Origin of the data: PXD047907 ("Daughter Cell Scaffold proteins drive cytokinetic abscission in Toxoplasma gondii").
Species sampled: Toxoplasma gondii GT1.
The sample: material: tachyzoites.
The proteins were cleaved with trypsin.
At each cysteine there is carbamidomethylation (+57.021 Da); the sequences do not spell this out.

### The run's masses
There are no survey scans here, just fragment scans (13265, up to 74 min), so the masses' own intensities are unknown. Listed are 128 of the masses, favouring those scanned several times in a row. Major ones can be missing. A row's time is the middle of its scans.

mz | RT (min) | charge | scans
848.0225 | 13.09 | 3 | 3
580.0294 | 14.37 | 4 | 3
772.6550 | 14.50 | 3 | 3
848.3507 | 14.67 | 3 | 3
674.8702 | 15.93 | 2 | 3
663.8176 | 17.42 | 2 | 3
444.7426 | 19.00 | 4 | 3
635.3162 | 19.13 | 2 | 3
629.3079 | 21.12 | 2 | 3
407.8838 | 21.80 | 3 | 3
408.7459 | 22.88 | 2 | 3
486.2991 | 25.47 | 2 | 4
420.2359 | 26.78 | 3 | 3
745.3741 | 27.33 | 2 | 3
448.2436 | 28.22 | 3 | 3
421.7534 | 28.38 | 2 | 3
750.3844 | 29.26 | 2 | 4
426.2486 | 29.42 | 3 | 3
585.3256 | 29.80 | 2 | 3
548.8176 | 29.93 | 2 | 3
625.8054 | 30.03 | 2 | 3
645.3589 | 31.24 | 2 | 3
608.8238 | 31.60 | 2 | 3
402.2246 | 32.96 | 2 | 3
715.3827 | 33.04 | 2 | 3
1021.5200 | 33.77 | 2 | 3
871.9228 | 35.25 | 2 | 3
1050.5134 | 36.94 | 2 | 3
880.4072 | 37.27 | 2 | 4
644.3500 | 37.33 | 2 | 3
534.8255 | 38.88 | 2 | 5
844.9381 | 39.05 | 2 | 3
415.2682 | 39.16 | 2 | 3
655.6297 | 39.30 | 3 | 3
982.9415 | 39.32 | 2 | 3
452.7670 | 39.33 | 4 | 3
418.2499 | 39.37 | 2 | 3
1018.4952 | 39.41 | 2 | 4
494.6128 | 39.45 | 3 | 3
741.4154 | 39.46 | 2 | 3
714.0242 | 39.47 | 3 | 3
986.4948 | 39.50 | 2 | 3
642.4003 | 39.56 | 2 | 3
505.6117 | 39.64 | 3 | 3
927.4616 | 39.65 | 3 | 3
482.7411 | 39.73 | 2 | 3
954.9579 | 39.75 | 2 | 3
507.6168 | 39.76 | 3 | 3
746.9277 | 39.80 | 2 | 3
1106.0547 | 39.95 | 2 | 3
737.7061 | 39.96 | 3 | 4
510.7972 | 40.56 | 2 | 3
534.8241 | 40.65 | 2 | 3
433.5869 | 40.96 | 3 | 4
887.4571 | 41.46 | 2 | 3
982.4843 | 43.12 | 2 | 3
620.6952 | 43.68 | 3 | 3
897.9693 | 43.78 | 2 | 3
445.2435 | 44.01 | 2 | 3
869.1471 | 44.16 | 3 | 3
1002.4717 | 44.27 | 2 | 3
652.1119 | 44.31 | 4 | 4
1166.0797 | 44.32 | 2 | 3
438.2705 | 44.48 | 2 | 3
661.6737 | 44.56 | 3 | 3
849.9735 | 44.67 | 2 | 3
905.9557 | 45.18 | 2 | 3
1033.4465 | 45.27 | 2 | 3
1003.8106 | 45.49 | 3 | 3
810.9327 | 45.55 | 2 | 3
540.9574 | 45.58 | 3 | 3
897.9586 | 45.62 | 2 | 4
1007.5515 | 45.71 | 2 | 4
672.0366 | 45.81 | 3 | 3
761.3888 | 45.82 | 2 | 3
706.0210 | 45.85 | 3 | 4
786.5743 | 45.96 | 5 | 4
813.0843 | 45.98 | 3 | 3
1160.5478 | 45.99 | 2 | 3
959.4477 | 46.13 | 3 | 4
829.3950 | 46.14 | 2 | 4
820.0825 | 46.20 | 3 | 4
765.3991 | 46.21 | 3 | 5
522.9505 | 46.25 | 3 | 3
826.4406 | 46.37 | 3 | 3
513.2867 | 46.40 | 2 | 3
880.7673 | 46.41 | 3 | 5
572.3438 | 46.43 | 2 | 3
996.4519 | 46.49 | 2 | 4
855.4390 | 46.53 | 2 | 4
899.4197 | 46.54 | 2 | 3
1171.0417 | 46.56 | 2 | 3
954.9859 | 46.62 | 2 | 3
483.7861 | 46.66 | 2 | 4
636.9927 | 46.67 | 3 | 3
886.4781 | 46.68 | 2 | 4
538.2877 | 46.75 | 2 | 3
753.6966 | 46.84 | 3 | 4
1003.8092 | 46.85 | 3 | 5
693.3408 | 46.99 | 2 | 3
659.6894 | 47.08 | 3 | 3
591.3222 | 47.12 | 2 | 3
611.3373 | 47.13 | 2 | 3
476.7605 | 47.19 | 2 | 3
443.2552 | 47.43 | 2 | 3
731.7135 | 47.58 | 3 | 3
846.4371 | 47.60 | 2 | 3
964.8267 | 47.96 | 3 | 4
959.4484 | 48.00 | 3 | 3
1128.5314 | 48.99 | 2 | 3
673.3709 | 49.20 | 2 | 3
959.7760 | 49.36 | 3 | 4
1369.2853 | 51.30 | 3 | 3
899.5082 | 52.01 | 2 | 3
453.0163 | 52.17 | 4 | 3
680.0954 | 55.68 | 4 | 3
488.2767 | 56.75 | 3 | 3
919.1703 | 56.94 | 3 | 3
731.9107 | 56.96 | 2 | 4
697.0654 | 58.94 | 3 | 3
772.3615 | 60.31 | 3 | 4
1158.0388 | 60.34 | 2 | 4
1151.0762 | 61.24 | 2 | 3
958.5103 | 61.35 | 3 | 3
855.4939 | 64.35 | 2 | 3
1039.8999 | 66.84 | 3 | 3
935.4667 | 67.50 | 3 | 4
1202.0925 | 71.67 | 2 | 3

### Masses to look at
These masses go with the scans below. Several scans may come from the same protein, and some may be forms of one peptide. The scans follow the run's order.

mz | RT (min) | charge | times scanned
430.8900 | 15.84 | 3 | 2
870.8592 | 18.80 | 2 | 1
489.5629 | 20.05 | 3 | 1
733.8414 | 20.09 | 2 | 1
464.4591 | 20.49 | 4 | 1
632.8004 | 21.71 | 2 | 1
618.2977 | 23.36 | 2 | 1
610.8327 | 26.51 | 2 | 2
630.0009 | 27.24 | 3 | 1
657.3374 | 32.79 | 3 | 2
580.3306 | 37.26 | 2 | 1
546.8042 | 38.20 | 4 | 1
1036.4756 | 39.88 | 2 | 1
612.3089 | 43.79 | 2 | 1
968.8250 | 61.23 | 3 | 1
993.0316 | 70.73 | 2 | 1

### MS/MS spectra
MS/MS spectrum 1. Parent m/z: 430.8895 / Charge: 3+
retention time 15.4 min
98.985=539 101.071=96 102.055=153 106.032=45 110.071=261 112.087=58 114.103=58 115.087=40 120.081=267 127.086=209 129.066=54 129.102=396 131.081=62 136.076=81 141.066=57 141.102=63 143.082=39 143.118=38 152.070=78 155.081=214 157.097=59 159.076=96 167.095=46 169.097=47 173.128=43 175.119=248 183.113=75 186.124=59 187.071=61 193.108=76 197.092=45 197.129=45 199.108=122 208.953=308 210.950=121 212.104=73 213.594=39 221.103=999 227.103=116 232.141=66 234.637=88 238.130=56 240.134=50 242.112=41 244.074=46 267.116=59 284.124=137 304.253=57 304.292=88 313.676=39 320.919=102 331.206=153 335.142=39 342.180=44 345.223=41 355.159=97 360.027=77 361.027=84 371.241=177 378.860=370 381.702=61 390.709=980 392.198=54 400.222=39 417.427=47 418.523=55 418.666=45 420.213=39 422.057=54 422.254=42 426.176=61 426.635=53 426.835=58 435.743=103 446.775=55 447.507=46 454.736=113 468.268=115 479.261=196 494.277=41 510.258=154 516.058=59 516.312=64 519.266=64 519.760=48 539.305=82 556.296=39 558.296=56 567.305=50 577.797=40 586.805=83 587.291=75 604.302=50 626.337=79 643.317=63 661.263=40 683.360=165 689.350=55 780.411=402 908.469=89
Peak assignments: 390.709 (y(8)^2+); 780.411 (y(8)); 129.102 (a(2)); 378.860 (y(12)^3+); 110.071 (imm(H)); 175.119 (y(1)); 683.360 (y(7)); 510.258 (y(11)-H2O^2+); 331.206 (y(3)); 102.055 (imm(E)); 284.124 (GPE internal); 468.268 (y(4)); 454.736 (y(10)^2+); 355.159 (PEGA internal); 908.469 (y(10)); 234.637 (y(4)^2+); 539.305 (y(5)); 626.337 (y(6)); 587.291 (y(13)-H2O^2+); 381.702 (y(8)-H2O^2+); 157.097 (b(2)); 112.087 (imm(R-NH3)); 342.180 (y(7)^2+); 242.112 (PGS internal); 313.676 (y(6)^2+)
Candidates, best first:
1. VGPEGAPGSAHGVR: 99%
Source protein: RNA helicase (TGGT1_220860, A0A125YVU2)

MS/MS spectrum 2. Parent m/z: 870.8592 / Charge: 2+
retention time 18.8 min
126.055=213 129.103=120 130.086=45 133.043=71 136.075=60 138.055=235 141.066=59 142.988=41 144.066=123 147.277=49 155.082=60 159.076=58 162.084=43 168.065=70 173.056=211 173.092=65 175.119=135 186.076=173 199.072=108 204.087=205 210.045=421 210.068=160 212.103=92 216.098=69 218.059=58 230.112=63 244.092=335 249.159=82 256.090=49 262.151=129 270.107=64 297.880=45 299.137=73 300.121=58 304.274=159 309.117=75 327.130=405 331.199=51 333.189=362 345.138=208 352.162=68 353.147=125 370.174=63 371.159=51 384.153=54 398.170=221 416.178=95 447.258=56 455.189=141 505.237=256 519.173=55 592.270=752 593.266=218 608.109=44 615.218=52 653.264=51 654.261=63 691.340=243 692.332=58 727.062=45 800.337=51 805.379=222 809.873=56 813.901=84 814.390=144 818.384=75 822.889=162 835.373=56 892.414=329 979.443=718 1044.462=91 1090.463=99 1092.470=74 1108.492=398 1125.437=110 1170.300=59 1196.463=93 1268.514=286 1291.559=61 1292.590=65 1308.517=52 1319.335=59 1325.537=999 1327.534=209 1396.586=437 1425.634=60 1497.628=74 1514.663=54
Peak assignments: 1325.537 (y(13)); 592.270 (y(6)); 979.443 (y(10)); 1396.586 (y(14)); 327.130 (b(4)-H2O); 1108.492 (y(11)); 333.189 (y(3)); 244.092 (b(3)); 892.414 (y(9)); 1268.514 (y(12)); 505.237 (y(5)); 691.340 (y(7)); 805.379 (y(8)); 398.170 (b(5)-H2O); 173.056 (b(2)); 345.138 (b(4)); 455.189 (b(6)-H2O); 175.119 (y(1)); 262.151 (y(2)); 1090.463 (y(11)-H2O); 416.178 (b(5)); 212.103 (GAT-H2O internal); 1497.628 (y(15)); 133.043 (imm(C(cam))); 216.098 (a(3)); 173.092 (AT internal); 230.112 (GAT internal); 654.261 (y(13)-H2O^2+); 155.082 (AT-H2O internal); 141.066 (AS-H2O internal); 218.059 (GC internal); 159.076 (AS internal); 1308.517 (y(13)-NH3); 615.218 (b(7)-H2O)
Candidates, best first:
1. DGATAGCESSNVSGDASR: 99%
Source protein: Zinc finger, C3HC4 type (RING finger) domain-containing protein (TGGT1_223880, S7UVV4)

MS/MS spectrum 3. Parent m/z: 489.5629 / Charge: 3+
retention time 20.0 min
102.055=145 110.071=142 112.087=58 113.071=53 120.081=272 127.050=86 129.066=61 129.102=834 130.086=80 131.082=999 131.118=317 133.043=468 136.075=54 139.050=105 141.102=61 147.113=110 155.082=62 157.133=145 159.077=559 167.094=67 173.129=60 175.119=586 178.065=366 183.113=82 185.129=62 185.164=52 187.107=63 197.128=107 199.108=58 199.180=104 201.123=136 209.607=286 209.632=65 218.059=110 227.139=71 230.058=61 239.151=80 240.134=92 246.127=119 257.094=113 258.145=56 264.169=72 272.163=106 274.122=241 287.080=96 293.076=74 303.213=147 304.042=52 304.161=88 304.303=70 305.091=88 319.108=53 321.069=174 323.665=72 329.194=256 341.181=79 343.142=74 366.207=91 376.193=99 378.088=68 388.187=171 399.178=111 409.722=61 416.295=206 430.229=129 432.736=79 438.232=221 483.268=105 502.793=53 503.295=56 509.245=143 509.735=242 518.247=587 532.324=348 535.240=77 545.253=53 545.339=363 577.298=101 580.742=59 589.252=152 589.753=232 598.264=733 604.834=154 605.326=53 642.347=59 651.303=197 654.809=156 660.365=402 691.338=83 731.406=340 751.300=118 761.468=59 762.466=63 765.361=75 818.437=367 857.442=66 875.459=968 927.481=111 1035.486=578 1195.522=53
Peak assignments: 131.082 (a(2)); 875.459 (y(8)); 598.264 (y(10)^2+); 518.247 (y(9)^2+); 175.119 (y(1)); 1035.486 (y(9)); 159.077 (b(2)); 133.043 (imm(C(cam))); 660.365 (y(5)); 818.437 (y(7)); 545.339 (y(4)); 731.406 (y(6)); 509.735 (y(9)-NH3^2+); 274.122 (LC internal); 589.753 (y(10)-NH3^2+); 438.232 (y(8)^2+); 416.295 (y(3)); 321.069 (CC internal); 654.809 (y(11)^2+); 589.252 (y(10)-H2O^2+); 303.213 (y(2)); 157.133 (AL-CO internal); 102.055 (imm(E)); 509.245 (y(9)-H2O^2+); 246.127 (LC-CO internal); 399.178 (y(10)^3+); 218.059 (CG internal); 272.163 (b(3)); 287.080 (CGS-H2O internal); 366.207 (y(6)^2+); 305.091 (CGS internal); 293.076 (CC-CO internal); 264.169 (y(4)-H2O^2+); 378.088 (CCG internal); 857.442 (y(8)-H2O); 185.129 (AL internal); 409.722 (y(7)^2+); 112.087 (imm(R-NH3)); 1195.522 (y(10))
Candidates, best first:
1. SALCCGSADEIKR: 99%
Source protein: Sedoheptulose-1,7-bisphosphatase (TGGT1_235700, A0A125YJ67)

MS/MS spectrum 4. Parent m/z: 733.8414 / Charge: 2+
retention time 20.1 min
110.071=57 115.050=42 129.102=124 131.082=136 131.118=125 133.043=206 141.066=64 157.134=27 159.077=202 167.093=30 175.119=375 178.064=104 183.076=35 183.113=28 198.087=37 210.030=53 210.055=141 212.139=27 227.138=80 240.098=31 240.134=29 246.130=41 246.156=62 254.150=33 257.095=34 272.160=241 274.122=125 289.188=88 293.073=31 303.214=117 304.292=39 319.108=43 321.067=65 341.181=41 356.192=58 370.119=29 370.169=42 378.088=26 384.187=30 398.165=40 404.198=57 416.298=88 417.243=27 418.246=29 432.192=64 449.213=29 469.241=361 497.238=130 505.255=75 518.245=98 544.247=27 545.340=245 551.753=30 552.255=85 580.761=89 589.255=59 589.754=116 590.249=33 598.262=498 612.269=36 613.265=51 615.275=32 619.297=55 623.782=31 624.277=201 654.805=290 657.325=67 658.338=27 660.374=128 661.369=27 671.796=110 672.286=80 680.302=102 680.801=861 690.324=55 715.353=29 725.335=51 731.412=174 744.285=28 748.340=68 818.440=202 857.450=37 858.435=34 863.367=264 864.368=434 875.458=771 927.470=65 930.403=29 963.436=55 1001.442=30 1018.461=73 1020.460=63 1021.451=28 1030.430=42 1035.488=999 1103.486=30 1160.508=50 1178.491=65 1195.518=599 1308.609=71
Same neutral mass as scan 3, at another charge and at about the same time. The peaks in common include that scan's y(6), y(7), y(8), y(9), y(9)^2+, y(10), y(10)^2+ and y(11)^2+.
Peak assignments: 1035.488 (y(9)); 875.458 (y(8)); 1195.518 (y(10)); 598.262 (y(10)^2+); 175.119 (y(1)); 654.805 (y(11)^2+); 545.340 (y(4)); 272.160 (b(3)); 133.043 (imm(C(cam))); 159.077 (b(2)); 818.440 (y(7)); 731.412 (y(6)); 131.082 (a(2)); 660.374 (y(5)); 274.122 (LC internal); 303.214 (y(2)); 589.754 (y(10)-NH3^2+); 518.245 (y(9)^2+); 416.298 (y(3)); 1018.461 (y(9)-NH3); 1308.609 (y(11)); 1178.491 (y(10)-NH3); 321.067 (CC internal); 141.066 (b(2)-H2O); 432.192 (b(4)); 589.255 (y(10)-H2O^2+); 404.198 (a(4)); 690.324 (y(12)^2+); 857.450 (y(8)-H2O); 858.435 (y(8)-NH3); 254.150 (b(3)-H2O); 293.073 (CC-CO internal); 378.088 (CCG internal)
Candidates, best first:
1. SALCCGSADEIKR: 99%
Source protein: Sedoheptulose-1,7-bisphosphatase (TGGT1_235700, A0A125YJ67)

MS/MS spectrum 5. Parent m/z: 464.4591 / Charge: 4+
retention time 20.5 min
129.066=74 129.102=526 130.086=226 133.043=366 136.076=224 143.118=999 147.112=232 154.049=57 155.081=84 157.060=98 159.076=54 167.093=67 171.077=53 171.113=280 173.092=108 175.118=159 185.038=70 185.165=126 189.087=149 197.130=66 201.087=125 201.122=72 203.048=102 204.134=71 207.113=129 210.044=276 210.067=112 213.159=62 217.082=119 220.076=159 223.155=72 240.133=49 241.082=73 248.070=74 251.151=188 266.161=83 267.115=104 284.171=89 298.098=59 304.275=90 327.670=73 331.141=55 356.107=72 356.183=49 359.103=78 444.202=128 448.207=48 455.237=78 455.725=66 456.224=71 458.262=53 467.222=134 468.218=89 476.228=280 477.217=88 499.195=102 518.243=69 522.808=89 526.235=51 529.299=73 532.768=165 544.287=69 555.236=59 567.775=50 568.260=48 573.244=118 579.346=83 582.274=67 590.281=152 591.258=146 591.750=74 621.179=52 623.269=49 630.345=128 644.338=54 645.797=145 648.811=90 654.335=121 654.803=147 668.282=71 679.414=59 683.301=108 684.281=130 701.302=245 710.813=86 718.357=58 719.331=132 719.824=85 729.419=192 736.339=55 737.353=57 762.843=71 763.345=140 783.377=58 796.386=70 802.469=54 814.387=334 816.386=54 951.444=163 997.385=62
Peak assignments: 143.118 (a(2)); 129.102 (y(1)-H2O); 133.043 (imm(C(cam))); 814.387 (y(6)); 476.228 (y(7)^2+); 171.113 (b(2)); 701.302 (y(5)); 147.112 (y(1)); 130.086 (y(1)-NH3); 532.768 (y(8)^2+); 951.444 (y(7)); 590.281 (y(9)^2+); 654.803 (y(10)^2+); 645.797 (y(10)-H2O^2+); 467.222 (y(7)-H2O^2+); 684.281 (y(5)-NH3); 444.202 (y(3)); 573.244 (y(4)); 284.171 (y(2)); 710.813 (y(11)-NH3^2+); 266.161 (y(2)-H2O); 762.843 (y(12)^2+); 555.236 (y(4)-H2O); 331.141 (b(3))
Candidates, best first:
1. AVCSEEDIHLQECHK: 99%
Source protein: Sedoheptulose-1,7-bisphosphatase (TGGT1_235700, A0A125YJ67)

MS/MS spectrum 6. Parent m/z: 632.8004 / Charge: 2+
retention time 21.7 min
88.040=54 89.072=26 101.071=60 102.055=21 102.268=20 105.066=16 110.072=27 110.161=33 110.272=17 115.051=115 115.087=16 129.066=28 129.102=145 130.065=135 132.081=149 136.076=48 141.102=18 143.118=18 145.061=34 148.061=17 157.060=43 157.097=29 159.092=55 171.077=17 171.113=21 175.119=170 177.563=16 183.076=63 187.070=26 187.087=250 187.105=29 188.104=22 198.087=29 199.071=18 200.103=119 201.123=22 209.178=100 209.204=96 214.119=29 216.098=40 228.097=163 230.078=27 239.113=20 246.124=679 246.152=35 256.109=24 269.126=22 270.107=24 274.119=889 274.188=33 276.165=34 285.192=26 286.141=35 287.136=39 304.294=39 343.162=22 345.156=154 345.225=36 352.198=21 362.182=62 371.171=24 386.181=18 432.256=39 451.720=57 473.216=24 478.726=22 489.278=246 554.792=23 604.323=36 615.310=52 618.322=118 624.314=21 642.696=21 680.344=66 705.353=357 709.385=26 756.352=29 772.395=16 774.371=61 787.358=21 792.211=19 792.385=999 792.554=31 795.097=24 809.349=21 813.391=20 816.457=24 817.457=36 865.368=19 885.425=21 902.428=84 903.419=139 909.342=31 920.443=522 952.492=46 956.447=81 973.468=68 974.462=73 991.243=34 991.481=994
Peak assignments: 792.385 (y(8)); 991.481 (y(10)); 274.119 (b(2)); 246.124 (a(2)); 920.443 (y(9)); 705.353 (y(7)); 489.278 (y(5)); 175.119 (y(1)); 345.156 (b(3)); 903.419 (y(9)-NH3); 200.103 (AQ internal); 618.322 (y(6)); 902.428 (y(9)-H2O); 974.462 (y(10)-NH3); 973.468 (y(10)-H2O); 774.371 (y(8)-H2O); 101.071 (imm(Q)); 451.720 (y(9)-H2O^2+); 159.092 (imm(W)); 216.098 (QS internal); 432.256 (y(4)); 287.136 (AQS internal); 345.225 (y(3)); 145.061 (GS internal); 274.188 (y(2)); 198.087 (QS-H2O internal); 187.070 (EG internal); 256.109 (b(2)-H2O); 473.216 (b(4)); 188.104 (QS-CO internal); 269.126 (AQS-H2O internal); 102.055 (imm(E)); 171.113 (AV internal); 386.181 (WAQ internal); 143.118 (AV-CO internal)
Candidates, best first:
1. SWAQSSEGSAVR: 99%
Source protein: Sedoheptulose-1,7-bisphosphatase (TGGT1_235700, A0A125YJ67)

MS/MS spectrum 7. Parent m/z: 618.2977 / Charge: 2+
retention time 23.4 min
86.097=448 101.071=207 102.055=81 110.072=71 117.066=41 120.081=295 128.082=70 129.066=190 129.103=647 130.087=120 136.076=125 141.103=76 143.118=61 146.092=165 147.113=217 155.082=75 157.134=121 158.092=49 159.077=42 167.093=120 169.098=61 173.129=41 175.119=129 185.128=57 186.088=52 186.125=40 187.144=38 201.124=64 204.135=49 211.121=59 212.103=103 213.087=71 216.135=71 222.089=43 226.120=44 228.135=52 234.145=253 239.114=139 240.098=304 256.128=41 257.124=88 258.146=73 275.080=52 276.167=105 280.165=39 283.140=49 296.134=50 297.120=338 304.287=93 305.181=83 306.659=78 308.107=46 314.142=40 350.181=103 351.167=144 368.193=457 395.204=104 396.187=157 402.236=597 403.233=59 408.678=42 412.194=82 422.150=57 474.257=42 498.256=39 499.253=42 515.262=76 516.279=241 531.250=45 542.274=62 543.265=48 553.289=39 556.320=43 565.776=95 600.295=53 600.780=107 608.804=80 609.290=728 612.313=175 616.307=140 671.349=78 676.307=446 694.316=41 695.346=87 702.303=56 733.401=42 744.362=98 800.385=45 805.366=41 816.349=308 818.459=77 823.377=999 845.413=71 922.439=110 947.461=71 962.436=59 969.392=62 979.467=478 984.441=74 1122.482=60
Peak assignments: 823.377 (y(7)); 609.290 (precursor-H2O^2+); 129.103 (y(1)-H2O); 402.236 (y(4)); 979.467 (y(9)); 676.307 (y(6)); 297.120 (b(3)-NH3); 816.349 (b(7)-H2O); 240.098 (b(2)-NH3); 120.081 (imm(F)); 234.145 (y(2)); 516.279 (y(5)); 147.113 (y(1)); 101.071 (a(1)); 396.187 (b(4)-NH3); 239.114 (b(2)-H2O); 130.087 (y(1)-NH3); 922.439 (y(8)); 395.204 (b(4)-H2O); 212.103 (NP internal); 257.124 (b(2)); 305.181 (y(3)); 412.194 (y(7)^2+); 141.103 (PA-CO internal); 984.441 (b(9)-H2O); 216.135 (y(2)-H2O); 542.274 (b(5)-H2O); 169.098 (PA internal); 962.436 (y(9)-NH3); 422.150 (FCN internal); 702.303 (b(6)-H2O); 186.088 (QG internal); 275.080 (CN internal); 296.134 (b(3)-H2O); 158.092 (QG-CO internal); 283.140 (NPA internal); 308.107 (FC internal); 499.253 (y(5)-NH3); 159.077 (AS internal); 256.128 (PAS internal); 805.366 (y(7)-H2O); 314.142 (b(3))
Candidates, best first:
1. QQGVFCNPASK: 99%
Source protein: Sedoheptulose-1,7-bisphosphatase (TGGT1_235700, A0A125YJ67)

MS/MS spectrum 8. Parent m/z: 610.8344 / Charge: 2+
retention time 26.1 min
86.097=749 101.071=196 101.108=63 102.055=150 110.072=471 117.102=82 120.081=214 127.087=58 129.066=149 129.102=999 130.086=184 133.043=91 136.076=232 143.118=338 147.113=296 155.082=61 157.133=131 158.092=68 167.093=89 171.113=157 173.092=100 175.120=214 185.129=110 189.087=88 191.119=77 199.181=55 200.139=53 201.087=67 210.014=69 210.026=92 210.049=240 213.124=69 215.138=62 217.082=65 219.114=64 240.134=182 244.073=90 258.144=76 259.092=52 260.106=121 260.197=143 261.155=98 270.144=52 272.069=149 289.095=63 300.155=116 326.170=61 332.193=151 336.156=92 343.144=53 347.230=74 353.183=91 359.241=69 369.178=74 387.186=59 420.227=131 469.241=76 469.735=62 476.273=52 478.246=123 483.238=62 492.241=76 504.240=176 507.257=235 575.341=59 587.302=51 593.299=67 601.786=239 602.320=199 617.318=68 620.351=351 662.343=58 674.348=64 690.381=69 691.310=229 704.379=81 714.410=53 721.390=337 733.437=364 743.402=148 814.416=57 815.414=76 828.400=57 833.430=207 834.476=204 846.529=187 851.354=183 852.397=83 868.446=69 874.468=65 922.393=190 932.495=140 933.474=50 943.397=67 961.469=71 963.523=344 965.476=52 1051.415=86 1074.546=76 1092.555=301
Peak assignments: 129.102 (y(1)-H2O); 86.097 (imm(L/I)); 620.351 (y(5)); 963.523 (y(8)); 721.390 (y(6)); 1092.555 (y(9)); 147.113 (y(1)); 507.257 (y(4)); 834.476 (y(7)); 602.320 (precursor-NH3^2+); 130.086 (y(1)-NH3); 240.134 (b(2)-H2O); 102.055 (imm(E)); 260.197 (y(2)); 420.227 (y(3)); 133.043 (imm(C(cam))); 1074.546 (b(9)); 258.144 (b(2)); 369.178 (b(3)-H2O); 961.469 (b(8)); 101.108 (a(1)); 483.238 (b(4)-NH3); 387.186 (b(3)); 714.410 (b(6)); 933.474 (a(8))
Candidates, best first:
1. KEELTLSCIK: 99%
Source protein: RNA helicase (TGGT1_220860, A0A125YVU2)

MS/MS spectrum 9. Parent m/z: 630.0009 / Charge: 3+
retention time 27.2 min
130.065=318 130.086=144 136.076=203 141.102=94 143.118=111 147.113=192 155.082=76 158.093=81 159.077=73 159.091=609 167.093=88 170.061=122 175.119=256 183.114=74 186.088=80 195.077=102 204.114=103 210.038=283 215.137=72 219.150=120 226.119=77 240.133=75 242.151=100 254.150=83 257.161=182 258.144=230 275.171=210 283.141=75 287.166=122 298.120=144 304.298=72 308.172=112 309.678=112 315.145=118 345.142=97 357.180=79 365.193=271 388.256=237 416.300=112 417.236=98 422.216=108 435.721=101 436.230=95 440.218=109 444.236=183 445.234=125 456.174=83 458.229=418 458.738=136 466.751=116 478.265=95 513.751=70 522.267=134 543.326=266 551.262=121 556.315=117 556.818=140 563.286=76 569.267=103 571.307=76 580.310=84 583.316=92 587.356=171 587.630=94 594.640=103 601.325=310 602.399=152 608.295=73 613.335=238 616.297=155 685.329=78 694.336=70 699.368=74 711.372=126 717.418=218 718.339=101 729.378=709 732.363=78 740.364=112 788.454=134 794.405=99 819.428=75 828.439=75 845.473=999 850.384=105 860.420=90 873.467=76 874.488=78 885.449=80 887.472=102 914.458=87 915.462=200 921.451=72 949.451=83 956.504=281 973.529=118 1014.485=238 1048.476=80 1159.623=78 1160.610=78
Peak assignments: 845.473 (y(8)); 729.378 (b(7)); 159.091 (imm(W)); 458.229 (b(8)^2+); 601.325 (b(6)); 956.504 (y(9)-NH3); 365.193 (b(7)^2+); 388.256 (y(3)); 258.144 (y(2)-NH3); 717.418 (y(6)); 275.171 (y(2)); 915.462 (b(8)); 147.113 (y(1)); 257.161 (y(2)-H2O); 130.086 (y(1)-NH3); 522.267 (b(9)^2+); 788.454 (y(7)); 711.372 (b(7)-H2O); 445.234 (b(4)); 973.529 (y(9)); 315.145 (QW internal); 308.172 (b(3)); 143.118 (a(2)); 422.216 (HGVQ internal); 242.151 (IQ internal); 417.236 (a(4)); 345.142 (GADT internal); 478.265 (y(9)-H2O^2+); 583.316 (b(6)-H2O); 580.310 (y(10)^2+); 158.093 (QG-CO internal); 186.088 (QG internal); 685.329 (b(13)-H2O^2+); 1159.623 (y(10)); 571.307 (y(10)-H2O^2+); 828.439 (y(8)-NH3); 215.137 (TL internal); 513.751 (b(9)-NH3^2+); 694.336 (b(13)^2+)
Candidates, best first:
1. IGHHGVQWQGADTLIQK: 99%
Source protein: Sedoheptulose-1,7-bisphosphatase (TGGT1_235700, A0A125YJ67)

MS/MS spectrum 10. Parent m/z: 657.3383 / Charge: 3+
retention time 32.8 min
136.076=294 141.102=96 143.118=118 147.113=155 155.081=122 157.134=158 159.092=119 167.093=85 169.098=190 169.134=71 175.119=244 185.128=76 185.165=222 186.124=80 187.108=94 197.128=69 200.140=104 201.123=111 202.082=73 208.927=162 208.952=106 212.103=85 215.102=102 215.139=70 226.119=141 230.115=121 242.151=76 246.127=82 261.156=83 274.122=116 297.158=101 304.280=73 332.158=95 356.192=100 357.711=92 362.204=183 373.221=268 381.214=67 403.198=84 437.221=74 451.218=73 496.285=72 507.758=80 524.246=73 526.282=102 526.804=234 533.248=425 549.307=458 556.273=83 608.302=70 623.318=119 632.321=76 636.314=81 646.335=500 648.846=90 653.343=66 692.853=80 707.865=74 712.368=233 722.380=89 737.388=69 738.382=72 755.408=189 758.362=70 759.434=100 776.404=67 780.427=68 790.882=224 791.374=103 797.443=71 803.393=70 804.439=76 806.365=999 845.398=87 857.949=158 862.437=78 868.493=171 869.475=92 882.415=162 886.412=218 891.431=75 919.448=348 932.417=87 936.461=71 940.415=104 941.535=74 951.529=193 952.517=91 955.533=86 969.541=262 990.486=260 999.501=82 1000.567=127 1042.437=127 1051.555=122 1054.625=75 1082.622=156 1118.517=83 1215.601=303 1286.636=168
Peak assignments: 806.365 (y(6)); 646.335 (y(5)); 533.248 (y(4)); 919.448 (y(7)); 1215.601 (y(10)); 373.221 (y(3)); 990.486 (y(8)); 175.119 (y(1)); 790.882 (b(14)-NH3^2+); 755.408 (b(7)); 1286.636 (y(11)); 1051.555 (b(10)); 215.102 (b(2)); 526.282 (b(10)^2+); 297.158 (APQ internal); 356.192 (y(3)-NH3); 187.108 (a(2)); 556.273 (b(5)); 707.865 (y(12)^2+); 738.382 (b(7)-NH3); 608.302 (y(10)^2+); 737.388 (b(7)-H2O)
Candidates, best first:
1. VDNNLKAPQALCLCPTR: 99%
Source protein: RNA helicase (TGGT1_220860, A0A125YVU2)

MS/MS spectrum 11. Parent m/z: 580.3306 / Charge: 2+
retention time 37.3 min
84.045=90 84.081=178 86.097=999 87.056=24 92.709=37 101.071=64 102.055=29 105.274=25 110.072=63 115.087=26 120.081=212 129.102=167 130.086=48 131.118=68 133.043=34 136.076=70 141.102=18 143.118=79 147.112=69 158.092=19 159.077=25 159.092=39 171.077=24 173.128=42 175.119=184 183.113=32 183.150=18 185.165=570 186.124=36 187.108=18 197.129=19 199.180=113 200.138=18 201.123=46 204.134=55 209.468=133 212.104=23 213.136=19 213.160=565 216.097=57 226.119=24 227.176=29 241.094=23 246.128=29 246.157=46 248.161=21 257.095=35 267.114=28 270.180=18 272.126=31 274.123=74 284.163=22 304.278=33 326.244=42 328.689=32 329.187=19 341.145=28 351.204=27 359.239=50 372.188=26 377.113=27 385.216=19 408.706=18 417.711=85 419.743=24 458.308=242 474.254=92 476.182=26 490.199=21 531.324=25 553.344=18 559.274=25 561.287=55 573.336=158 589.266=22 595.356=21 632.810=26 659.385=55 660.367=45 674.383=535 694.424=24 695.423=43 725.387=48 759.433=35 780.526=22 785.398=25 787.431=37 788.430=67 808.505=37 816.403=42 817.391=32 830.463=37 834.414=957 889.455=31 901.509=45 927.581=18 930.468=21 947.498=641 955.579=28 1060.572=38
Peak assignments: 86.097 (imm(L/I)); 834.414 (y(7)); 947.498 (y(8)); 185.165 (a(2)); 213.160 (b(2)); 674.383 (y(6)); 458.308 (y(4)); 175.119 (y(1)); 573.336 (y(5)); 199.180 (LI-CO internal); 474.254 (y(8)^2+); 417.711 (y(7)^2+); 274.123 (IC internal); 359.239 (y(3)); 246.157 (y(2)); 326.244 (b(3)); 816.403 (y(7)-H2O); 133.043 (imm(C(cam))); 328.689 (y(6)-H2O^2+); 817.391 (y(7)-NH3); 246.128 (IC-CO internal); 227.176 (LI internal); 377.113 (CTD internal); 476.182 (CTDV internal); 930.468 (y(8)-NH3); 490.199 (ICTD internal); 158.092 (y(1)-NH3); 408.706 (y(7)-H2O^2+)
Candidates, best first:
1. VLICTDVLAR: 99%
Source protein: RNA helicase (TGGT1_220860, A0A125YVU2)

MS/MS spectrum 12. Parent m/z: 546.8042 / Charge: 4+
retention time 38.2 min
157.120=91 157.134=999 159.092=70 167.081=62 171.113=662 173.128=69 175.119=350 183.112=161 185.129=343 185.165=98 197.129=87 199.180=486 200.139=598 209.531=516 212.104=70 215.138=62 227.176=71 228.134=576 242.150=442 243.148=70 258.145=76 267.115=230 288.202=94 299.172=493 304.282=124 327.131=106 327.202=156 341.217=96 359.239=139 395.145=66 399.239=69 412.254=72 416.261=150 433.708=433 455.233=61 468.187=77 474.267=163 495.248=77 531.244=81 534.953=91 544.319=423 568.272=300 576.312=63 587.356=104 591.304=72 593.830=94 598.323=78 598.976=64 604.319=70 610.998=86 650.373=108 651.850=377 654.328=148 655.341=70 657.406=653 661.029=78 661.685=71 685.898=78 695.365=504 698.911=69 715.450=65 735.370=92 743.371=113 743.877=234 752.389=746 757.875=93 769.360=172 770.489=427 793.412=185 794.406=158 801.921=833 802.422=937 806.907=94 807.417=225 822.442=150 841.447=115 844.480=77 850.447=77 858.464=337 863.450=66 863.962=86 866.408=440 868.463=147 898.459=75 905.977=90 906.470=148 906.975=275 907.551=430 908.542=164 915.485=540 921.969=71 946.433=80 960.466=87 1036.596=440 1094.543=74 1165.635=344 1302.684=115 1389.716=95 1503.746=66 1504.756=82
Peak assignments: 157.134 (IA-CO internal); 802.422 (y(13)^2+ isotope); 801.921 (y(13)^2+); 752.389 (y(12)^2+); 171.113 (b(2)); 657.406 (y(5)); 200.139 (IN-CO internal); 228.134 (IN internal); 915.485 (y(15)^2+); 695.365 (y(11)^2+); 299.172 (AIN internal); 199.180 (LL-CO internal); 242.150 (b(3)); 1036.596 (y(8)); 907.551 (y(7)); 770.489 (y(6)); 544.319 (y(4)); 651.850 (y(10)^2+); 175.119 (y(1)); 1165.635 (y(9)); 185.129 (IA internal); 858.464 (y(14)^2+); 906.975 (y(15)-NH3^2+); 743.877 (y(12)-NH3^2+); 793.412 (y(13)-NH3^2+); 327.202 (NLV internal); 416.261 (y(3)); 906.470 (y(15)-H2O^2+); 1302.684 (y(10)); 341.217 (INL internal); 1389.716 (y(11)); 288.202 (y(2)); 534.953 (y(13)^3+); 468.187 (NSHE internal); 412.254 (IAIN internal); 227.176 (LL internal); 399.239 (y(3)-NH3)
Candidates, best first:
1. GIAINLVNSHEEHLLQQIR: 99%
Source protein: RNA helicase (TGGT1_220860, A0A125YVU2)

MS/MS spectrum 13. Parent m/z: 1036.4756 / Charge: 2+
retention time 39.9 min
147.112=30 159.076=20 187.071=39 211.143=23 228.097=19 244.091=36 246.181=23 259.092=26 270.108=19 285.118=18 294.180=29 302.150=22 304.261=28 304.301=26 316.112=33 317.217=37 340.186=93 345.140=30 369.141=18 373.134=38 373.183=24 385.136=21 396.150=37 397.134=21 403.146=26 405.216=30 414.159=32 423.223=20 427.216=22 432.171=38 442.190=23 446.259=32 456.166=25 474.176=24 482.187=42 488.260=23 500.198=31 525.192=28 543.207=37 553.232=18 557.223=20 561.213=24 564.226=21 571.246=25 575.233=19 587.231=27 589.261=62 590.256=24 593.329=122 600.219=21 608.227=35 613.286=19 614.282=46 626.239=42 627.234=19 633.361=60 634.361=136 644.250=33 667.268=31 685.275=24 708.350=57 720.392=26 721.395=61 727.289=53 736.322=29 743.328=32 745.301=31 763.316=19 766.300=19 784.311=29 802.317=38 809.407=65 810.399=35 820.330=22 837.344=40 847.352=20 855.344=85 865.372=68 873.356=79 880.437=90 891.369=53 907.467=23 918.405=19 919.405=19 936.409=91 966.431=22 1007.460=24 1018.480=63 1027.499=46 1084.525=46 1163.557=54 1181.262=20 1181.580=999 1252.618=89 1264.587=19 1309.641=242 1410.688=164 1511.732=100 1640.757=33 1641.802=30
Peak assignments: 1181.580 (y(11)); 1309.641 (y(13)); 1410.688 (y(14)); 593.329 (y(5)); 1511.732 (y(15)); 880.437 (y(8)); 1252.618 (y(12)); 873.356 (b(10)-H2O); 809.407 (y(7)); 589.261 (PGFATD internal); 708.350 (y(6)); 1163.557 (y(11)-H2O); 891.369 (b(10)); 1027.499 (y(9)); 1084.525 (y(10)); 187.071 (GE internal); 373.134 (GGEE internal); 802.317 (b(9)-H2O); 432.171 (b(5)); 543.207 (b(6)-H2O); 317.217 (y(3)); 244.091 (GGE internal); 316.112 (GEE internal); 1640.757 (y(16)); 644.250 (b(7)-H2O); 414.159 (b(5)-H2O); 446.259 (y(4)); 745.301 (b(8)-H2O); 147.112 (y(1)); 345.140 (TGGE internal); 259.092 (EE internal); 561.213 (b(6)); 373.183 (APGF internal); 246.181 (y(2)); 302.150 (PGF internal); 820.330 (b(9)); 159.076 (TG internal); 763.316 (b(8)); 228.097 (b(3)-H2O); 285.118 (b(4)-H2O)
Candidates, best first:
1. STGGEETTGAPGFATDFEAVK: 99%
Source protein: RNA helicase (TGGT1_220860, A0A125YVU2)

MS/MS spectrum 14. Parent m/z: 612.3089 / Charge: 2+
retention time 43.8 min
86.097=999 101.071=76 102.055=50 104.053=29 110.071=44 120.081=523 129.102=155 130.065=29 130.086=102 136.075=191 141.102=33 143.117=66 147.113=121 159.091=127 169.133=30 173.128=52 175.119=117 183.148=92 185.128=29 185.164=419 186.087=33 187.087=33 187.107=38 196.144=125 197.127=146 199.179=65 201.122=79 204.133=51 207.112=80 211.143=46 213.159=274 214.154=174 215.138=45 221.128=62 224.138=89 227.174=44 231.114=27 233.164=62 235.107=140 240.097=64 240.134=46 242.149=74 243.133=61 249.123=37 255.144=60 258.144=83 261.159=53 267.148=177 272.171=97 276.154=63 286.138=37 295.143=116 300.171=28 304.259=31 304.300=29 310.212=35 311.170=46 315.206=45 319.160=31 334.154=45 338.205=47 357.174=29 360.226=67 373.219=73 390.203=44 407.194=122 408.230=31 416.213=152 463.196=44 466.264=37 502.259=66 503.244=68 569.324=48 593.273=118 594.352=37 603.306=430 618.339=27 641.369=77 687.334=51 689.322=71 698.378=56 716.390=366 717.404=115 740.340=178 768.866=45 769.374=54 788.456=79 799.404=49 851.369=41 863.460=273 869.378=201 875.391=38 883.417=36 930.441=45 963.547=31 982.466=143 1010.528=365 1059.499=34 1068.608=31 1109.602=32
Peak assignments: 86.097 (imm(L/I)); 120.081 (imm(F)); 603.306 (precursor-H2O^2+); 869.378 (y(6)); 740.340 (y(5)); 214.154 (a(2)); 129.102 (y(1)-H2O); 982.466 (y(7)); 159.091 (imm(W)); 407.194 (y(3)); 147.113 (y(1)); 593.273 (y(4)); 130.086 (y(1)-NH3); 224.138 (b(2)-H2O); 258.144 (y(2)-H2O); 101.071 (a(1)); 242.149 (b(2)); 276.154 (y(2)); 102.055 (imm(E)); 799.404 (b(6)-H2O); 338.205 (b(3)-NH3); 930.441 (b(7)-H2O); 390.203 (IEF internal); 463.196 (EFW internal); 851.369 (y(6)-H2O); 466.264 (b(4)-H2O); 1059.499 (b(8)-H2O); 104.053 (imm(M))
Candidates, best first:
1. QLIEFWMEK: 99%
Source protein: Sedoheptulose-1,7-bisphosphatase (TGGT1_235700, A0A125YJ67)

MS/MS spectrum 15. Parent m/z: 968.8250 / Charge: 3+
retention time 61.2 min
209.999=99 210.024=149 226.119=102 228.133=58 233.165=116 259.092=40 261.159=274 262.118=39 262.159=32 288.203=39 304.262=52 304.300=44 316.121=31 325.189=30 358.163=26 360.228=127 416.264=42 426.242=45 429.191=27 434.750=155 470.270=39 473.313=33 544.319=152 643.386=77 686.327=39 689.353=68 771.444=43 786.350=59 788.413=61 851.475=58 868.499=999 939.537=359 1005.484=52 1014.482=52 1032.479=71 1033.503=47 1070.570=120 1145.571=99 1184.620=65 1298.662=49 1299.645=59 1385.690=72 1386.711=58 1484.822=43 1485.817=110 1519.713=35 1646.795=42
Peak assignments: 868.499 (y(7)); 939.537 (y(8)); 261.159 (b(2)); 434.750 (y(7)^2+); 544.319 (y(4)); 360.228 (b(3)); 1070.570 (y(9)); 233.165 (a(2)); 226.119 (PQ internal); 1145.571 (b(10)); 643.386 (y(5)); 1385.690 (y(12)); 1032.479 (b(9)); 1184.620 (y(10)); 788.413 (b(7)); 228.133 (IN internal); 851.475 (y(7)-NH3); 1014.482 (b(9)-H2O); 1298.662 (y(11)); 426.242 (y(7)-NH3^2+); 771.444 (y(6)); 1646.795 (y(14)); 416.264 (y(3)); 262.118 (NF internal); 288.203 (y(2)); 470.270 (y(8)^2+); 473.313 (b(4)); 358.163 (LDE internal)
Candidates, best first:
1. LFVLDEADELINFSNNMAPQVQQIR: 99%
Source protein: RNA helicase (TGGT1_220860, A0A125YVU2)

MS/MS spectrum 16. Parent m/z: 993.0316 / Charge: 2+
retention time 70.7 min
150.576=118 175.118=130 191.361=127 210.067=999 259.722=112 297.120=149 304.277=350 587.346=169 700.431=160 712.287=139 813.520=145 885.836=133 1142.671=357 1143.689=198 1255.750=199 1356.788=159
Peak assignments: 1142.671 (y(10)); 1255.750 (y(11)); 587.346 (y(5)); 700.431 (y(6)); 1356.788 (y(12)); 297.120 (b(3)-H2O); 813.520 (y(7)); 712.287 (b(7)-H2O); 175.118 (y(1))
Candidates, best first:
1. EQGADQTLTDLILAILDR: 90%
Source protein: Sedoheptulose-1,7-bisphosphatase (TGGT1_235700, A0A125YJ67)

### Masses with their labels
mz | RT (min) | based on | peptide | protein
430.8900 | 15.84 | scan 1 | VGPEGAPGSAHGVR | RNA helicase (A0A125YVU2)
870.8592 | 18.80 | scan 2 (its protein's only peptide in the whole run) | DGATAGCESSNVSGDASR | Zinc finger, C3HC4 type (RING finger) domain-containing protein (S7UVV4) (rests on one peptide)
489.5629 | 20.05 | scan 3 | SALCCGSADEIKR | Sedoheptulose-1,7-bisphosphatase (A0A125YJ67)
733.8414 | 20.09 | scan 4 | SALCCGSADEIKR | Sedoheptulose-1,7-bisphosphatase (A0A125YJ67)
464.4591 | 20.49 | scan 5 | AVCSEEDIHLQECHK | Sedoheptulose-1,7-bisphosphatase (A0A125YJ67)
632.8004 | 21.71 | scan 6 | SWAQSSEGSAVR | Sedoheptulose-1,7-bisphosphatase (A0A125YJ67)
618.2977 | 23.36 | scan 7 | QQGVFCNPASK | Sedoheptulose-1,7-bisphosphatase (A0A125YJ67)
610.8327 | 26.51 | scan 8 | KEELTLSCIK | RNA helicase (A0A125YVU2)
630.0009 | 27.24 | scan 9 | IGHHGVQWQGADTLIQK | Sedoheptulose-1,7-bisphosphatase (A0A125YJ67)
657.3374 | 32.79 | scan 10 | VDNNLKAPQALCLCPTR | RNA helicase (A0A125YVU2)
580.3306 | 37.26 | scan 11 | VLICTDVLAR | RNA helicase (A0A125YVU2)
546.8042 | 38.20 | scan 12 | GIAINLVNSHEEHLLQQIR | RNA helicase (A0A125YVU2)
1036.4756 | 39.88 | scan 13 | STGGEETTGAPGFATDFEAVK | RNA helicase (A0A125YVU2)
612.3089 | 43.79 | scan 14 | QLIEFWMEK | Sedoheptulose-1,7-bisphosphatase (A0A125YJ67)
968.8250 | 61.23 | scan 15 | LFVLDEADELINFSNNMAPQVQQIR | RNA helicase (A0A125YVU2)
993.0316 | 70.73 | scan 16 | EQGADQTLTDLILAILDR | Sedoheptulose-1,7-bisphosphatase (A0A125YJ67)

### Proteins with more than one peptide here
- Scans 1, 8, 10, 11, 12, 13 and 15: 7 peptides of RNA helicase (TGGT1_220860, A0A125YVU2). These scans cover residues 75-95, 187-203, 287-311, 349-358, 467-476, 499-512 and 558-576 of its 602 residues.
- Scans 3, 4, 5, 6, 7, 9, 14 and 16: 7 peptides of Sedoheptulose-1,7-bisphosphatase (TGGT1_235700, A0A125YJ67). These scans cover residues 16-33, 72-98, 130-146, 224-232, 253-263 and 308-320 of its 330 residues.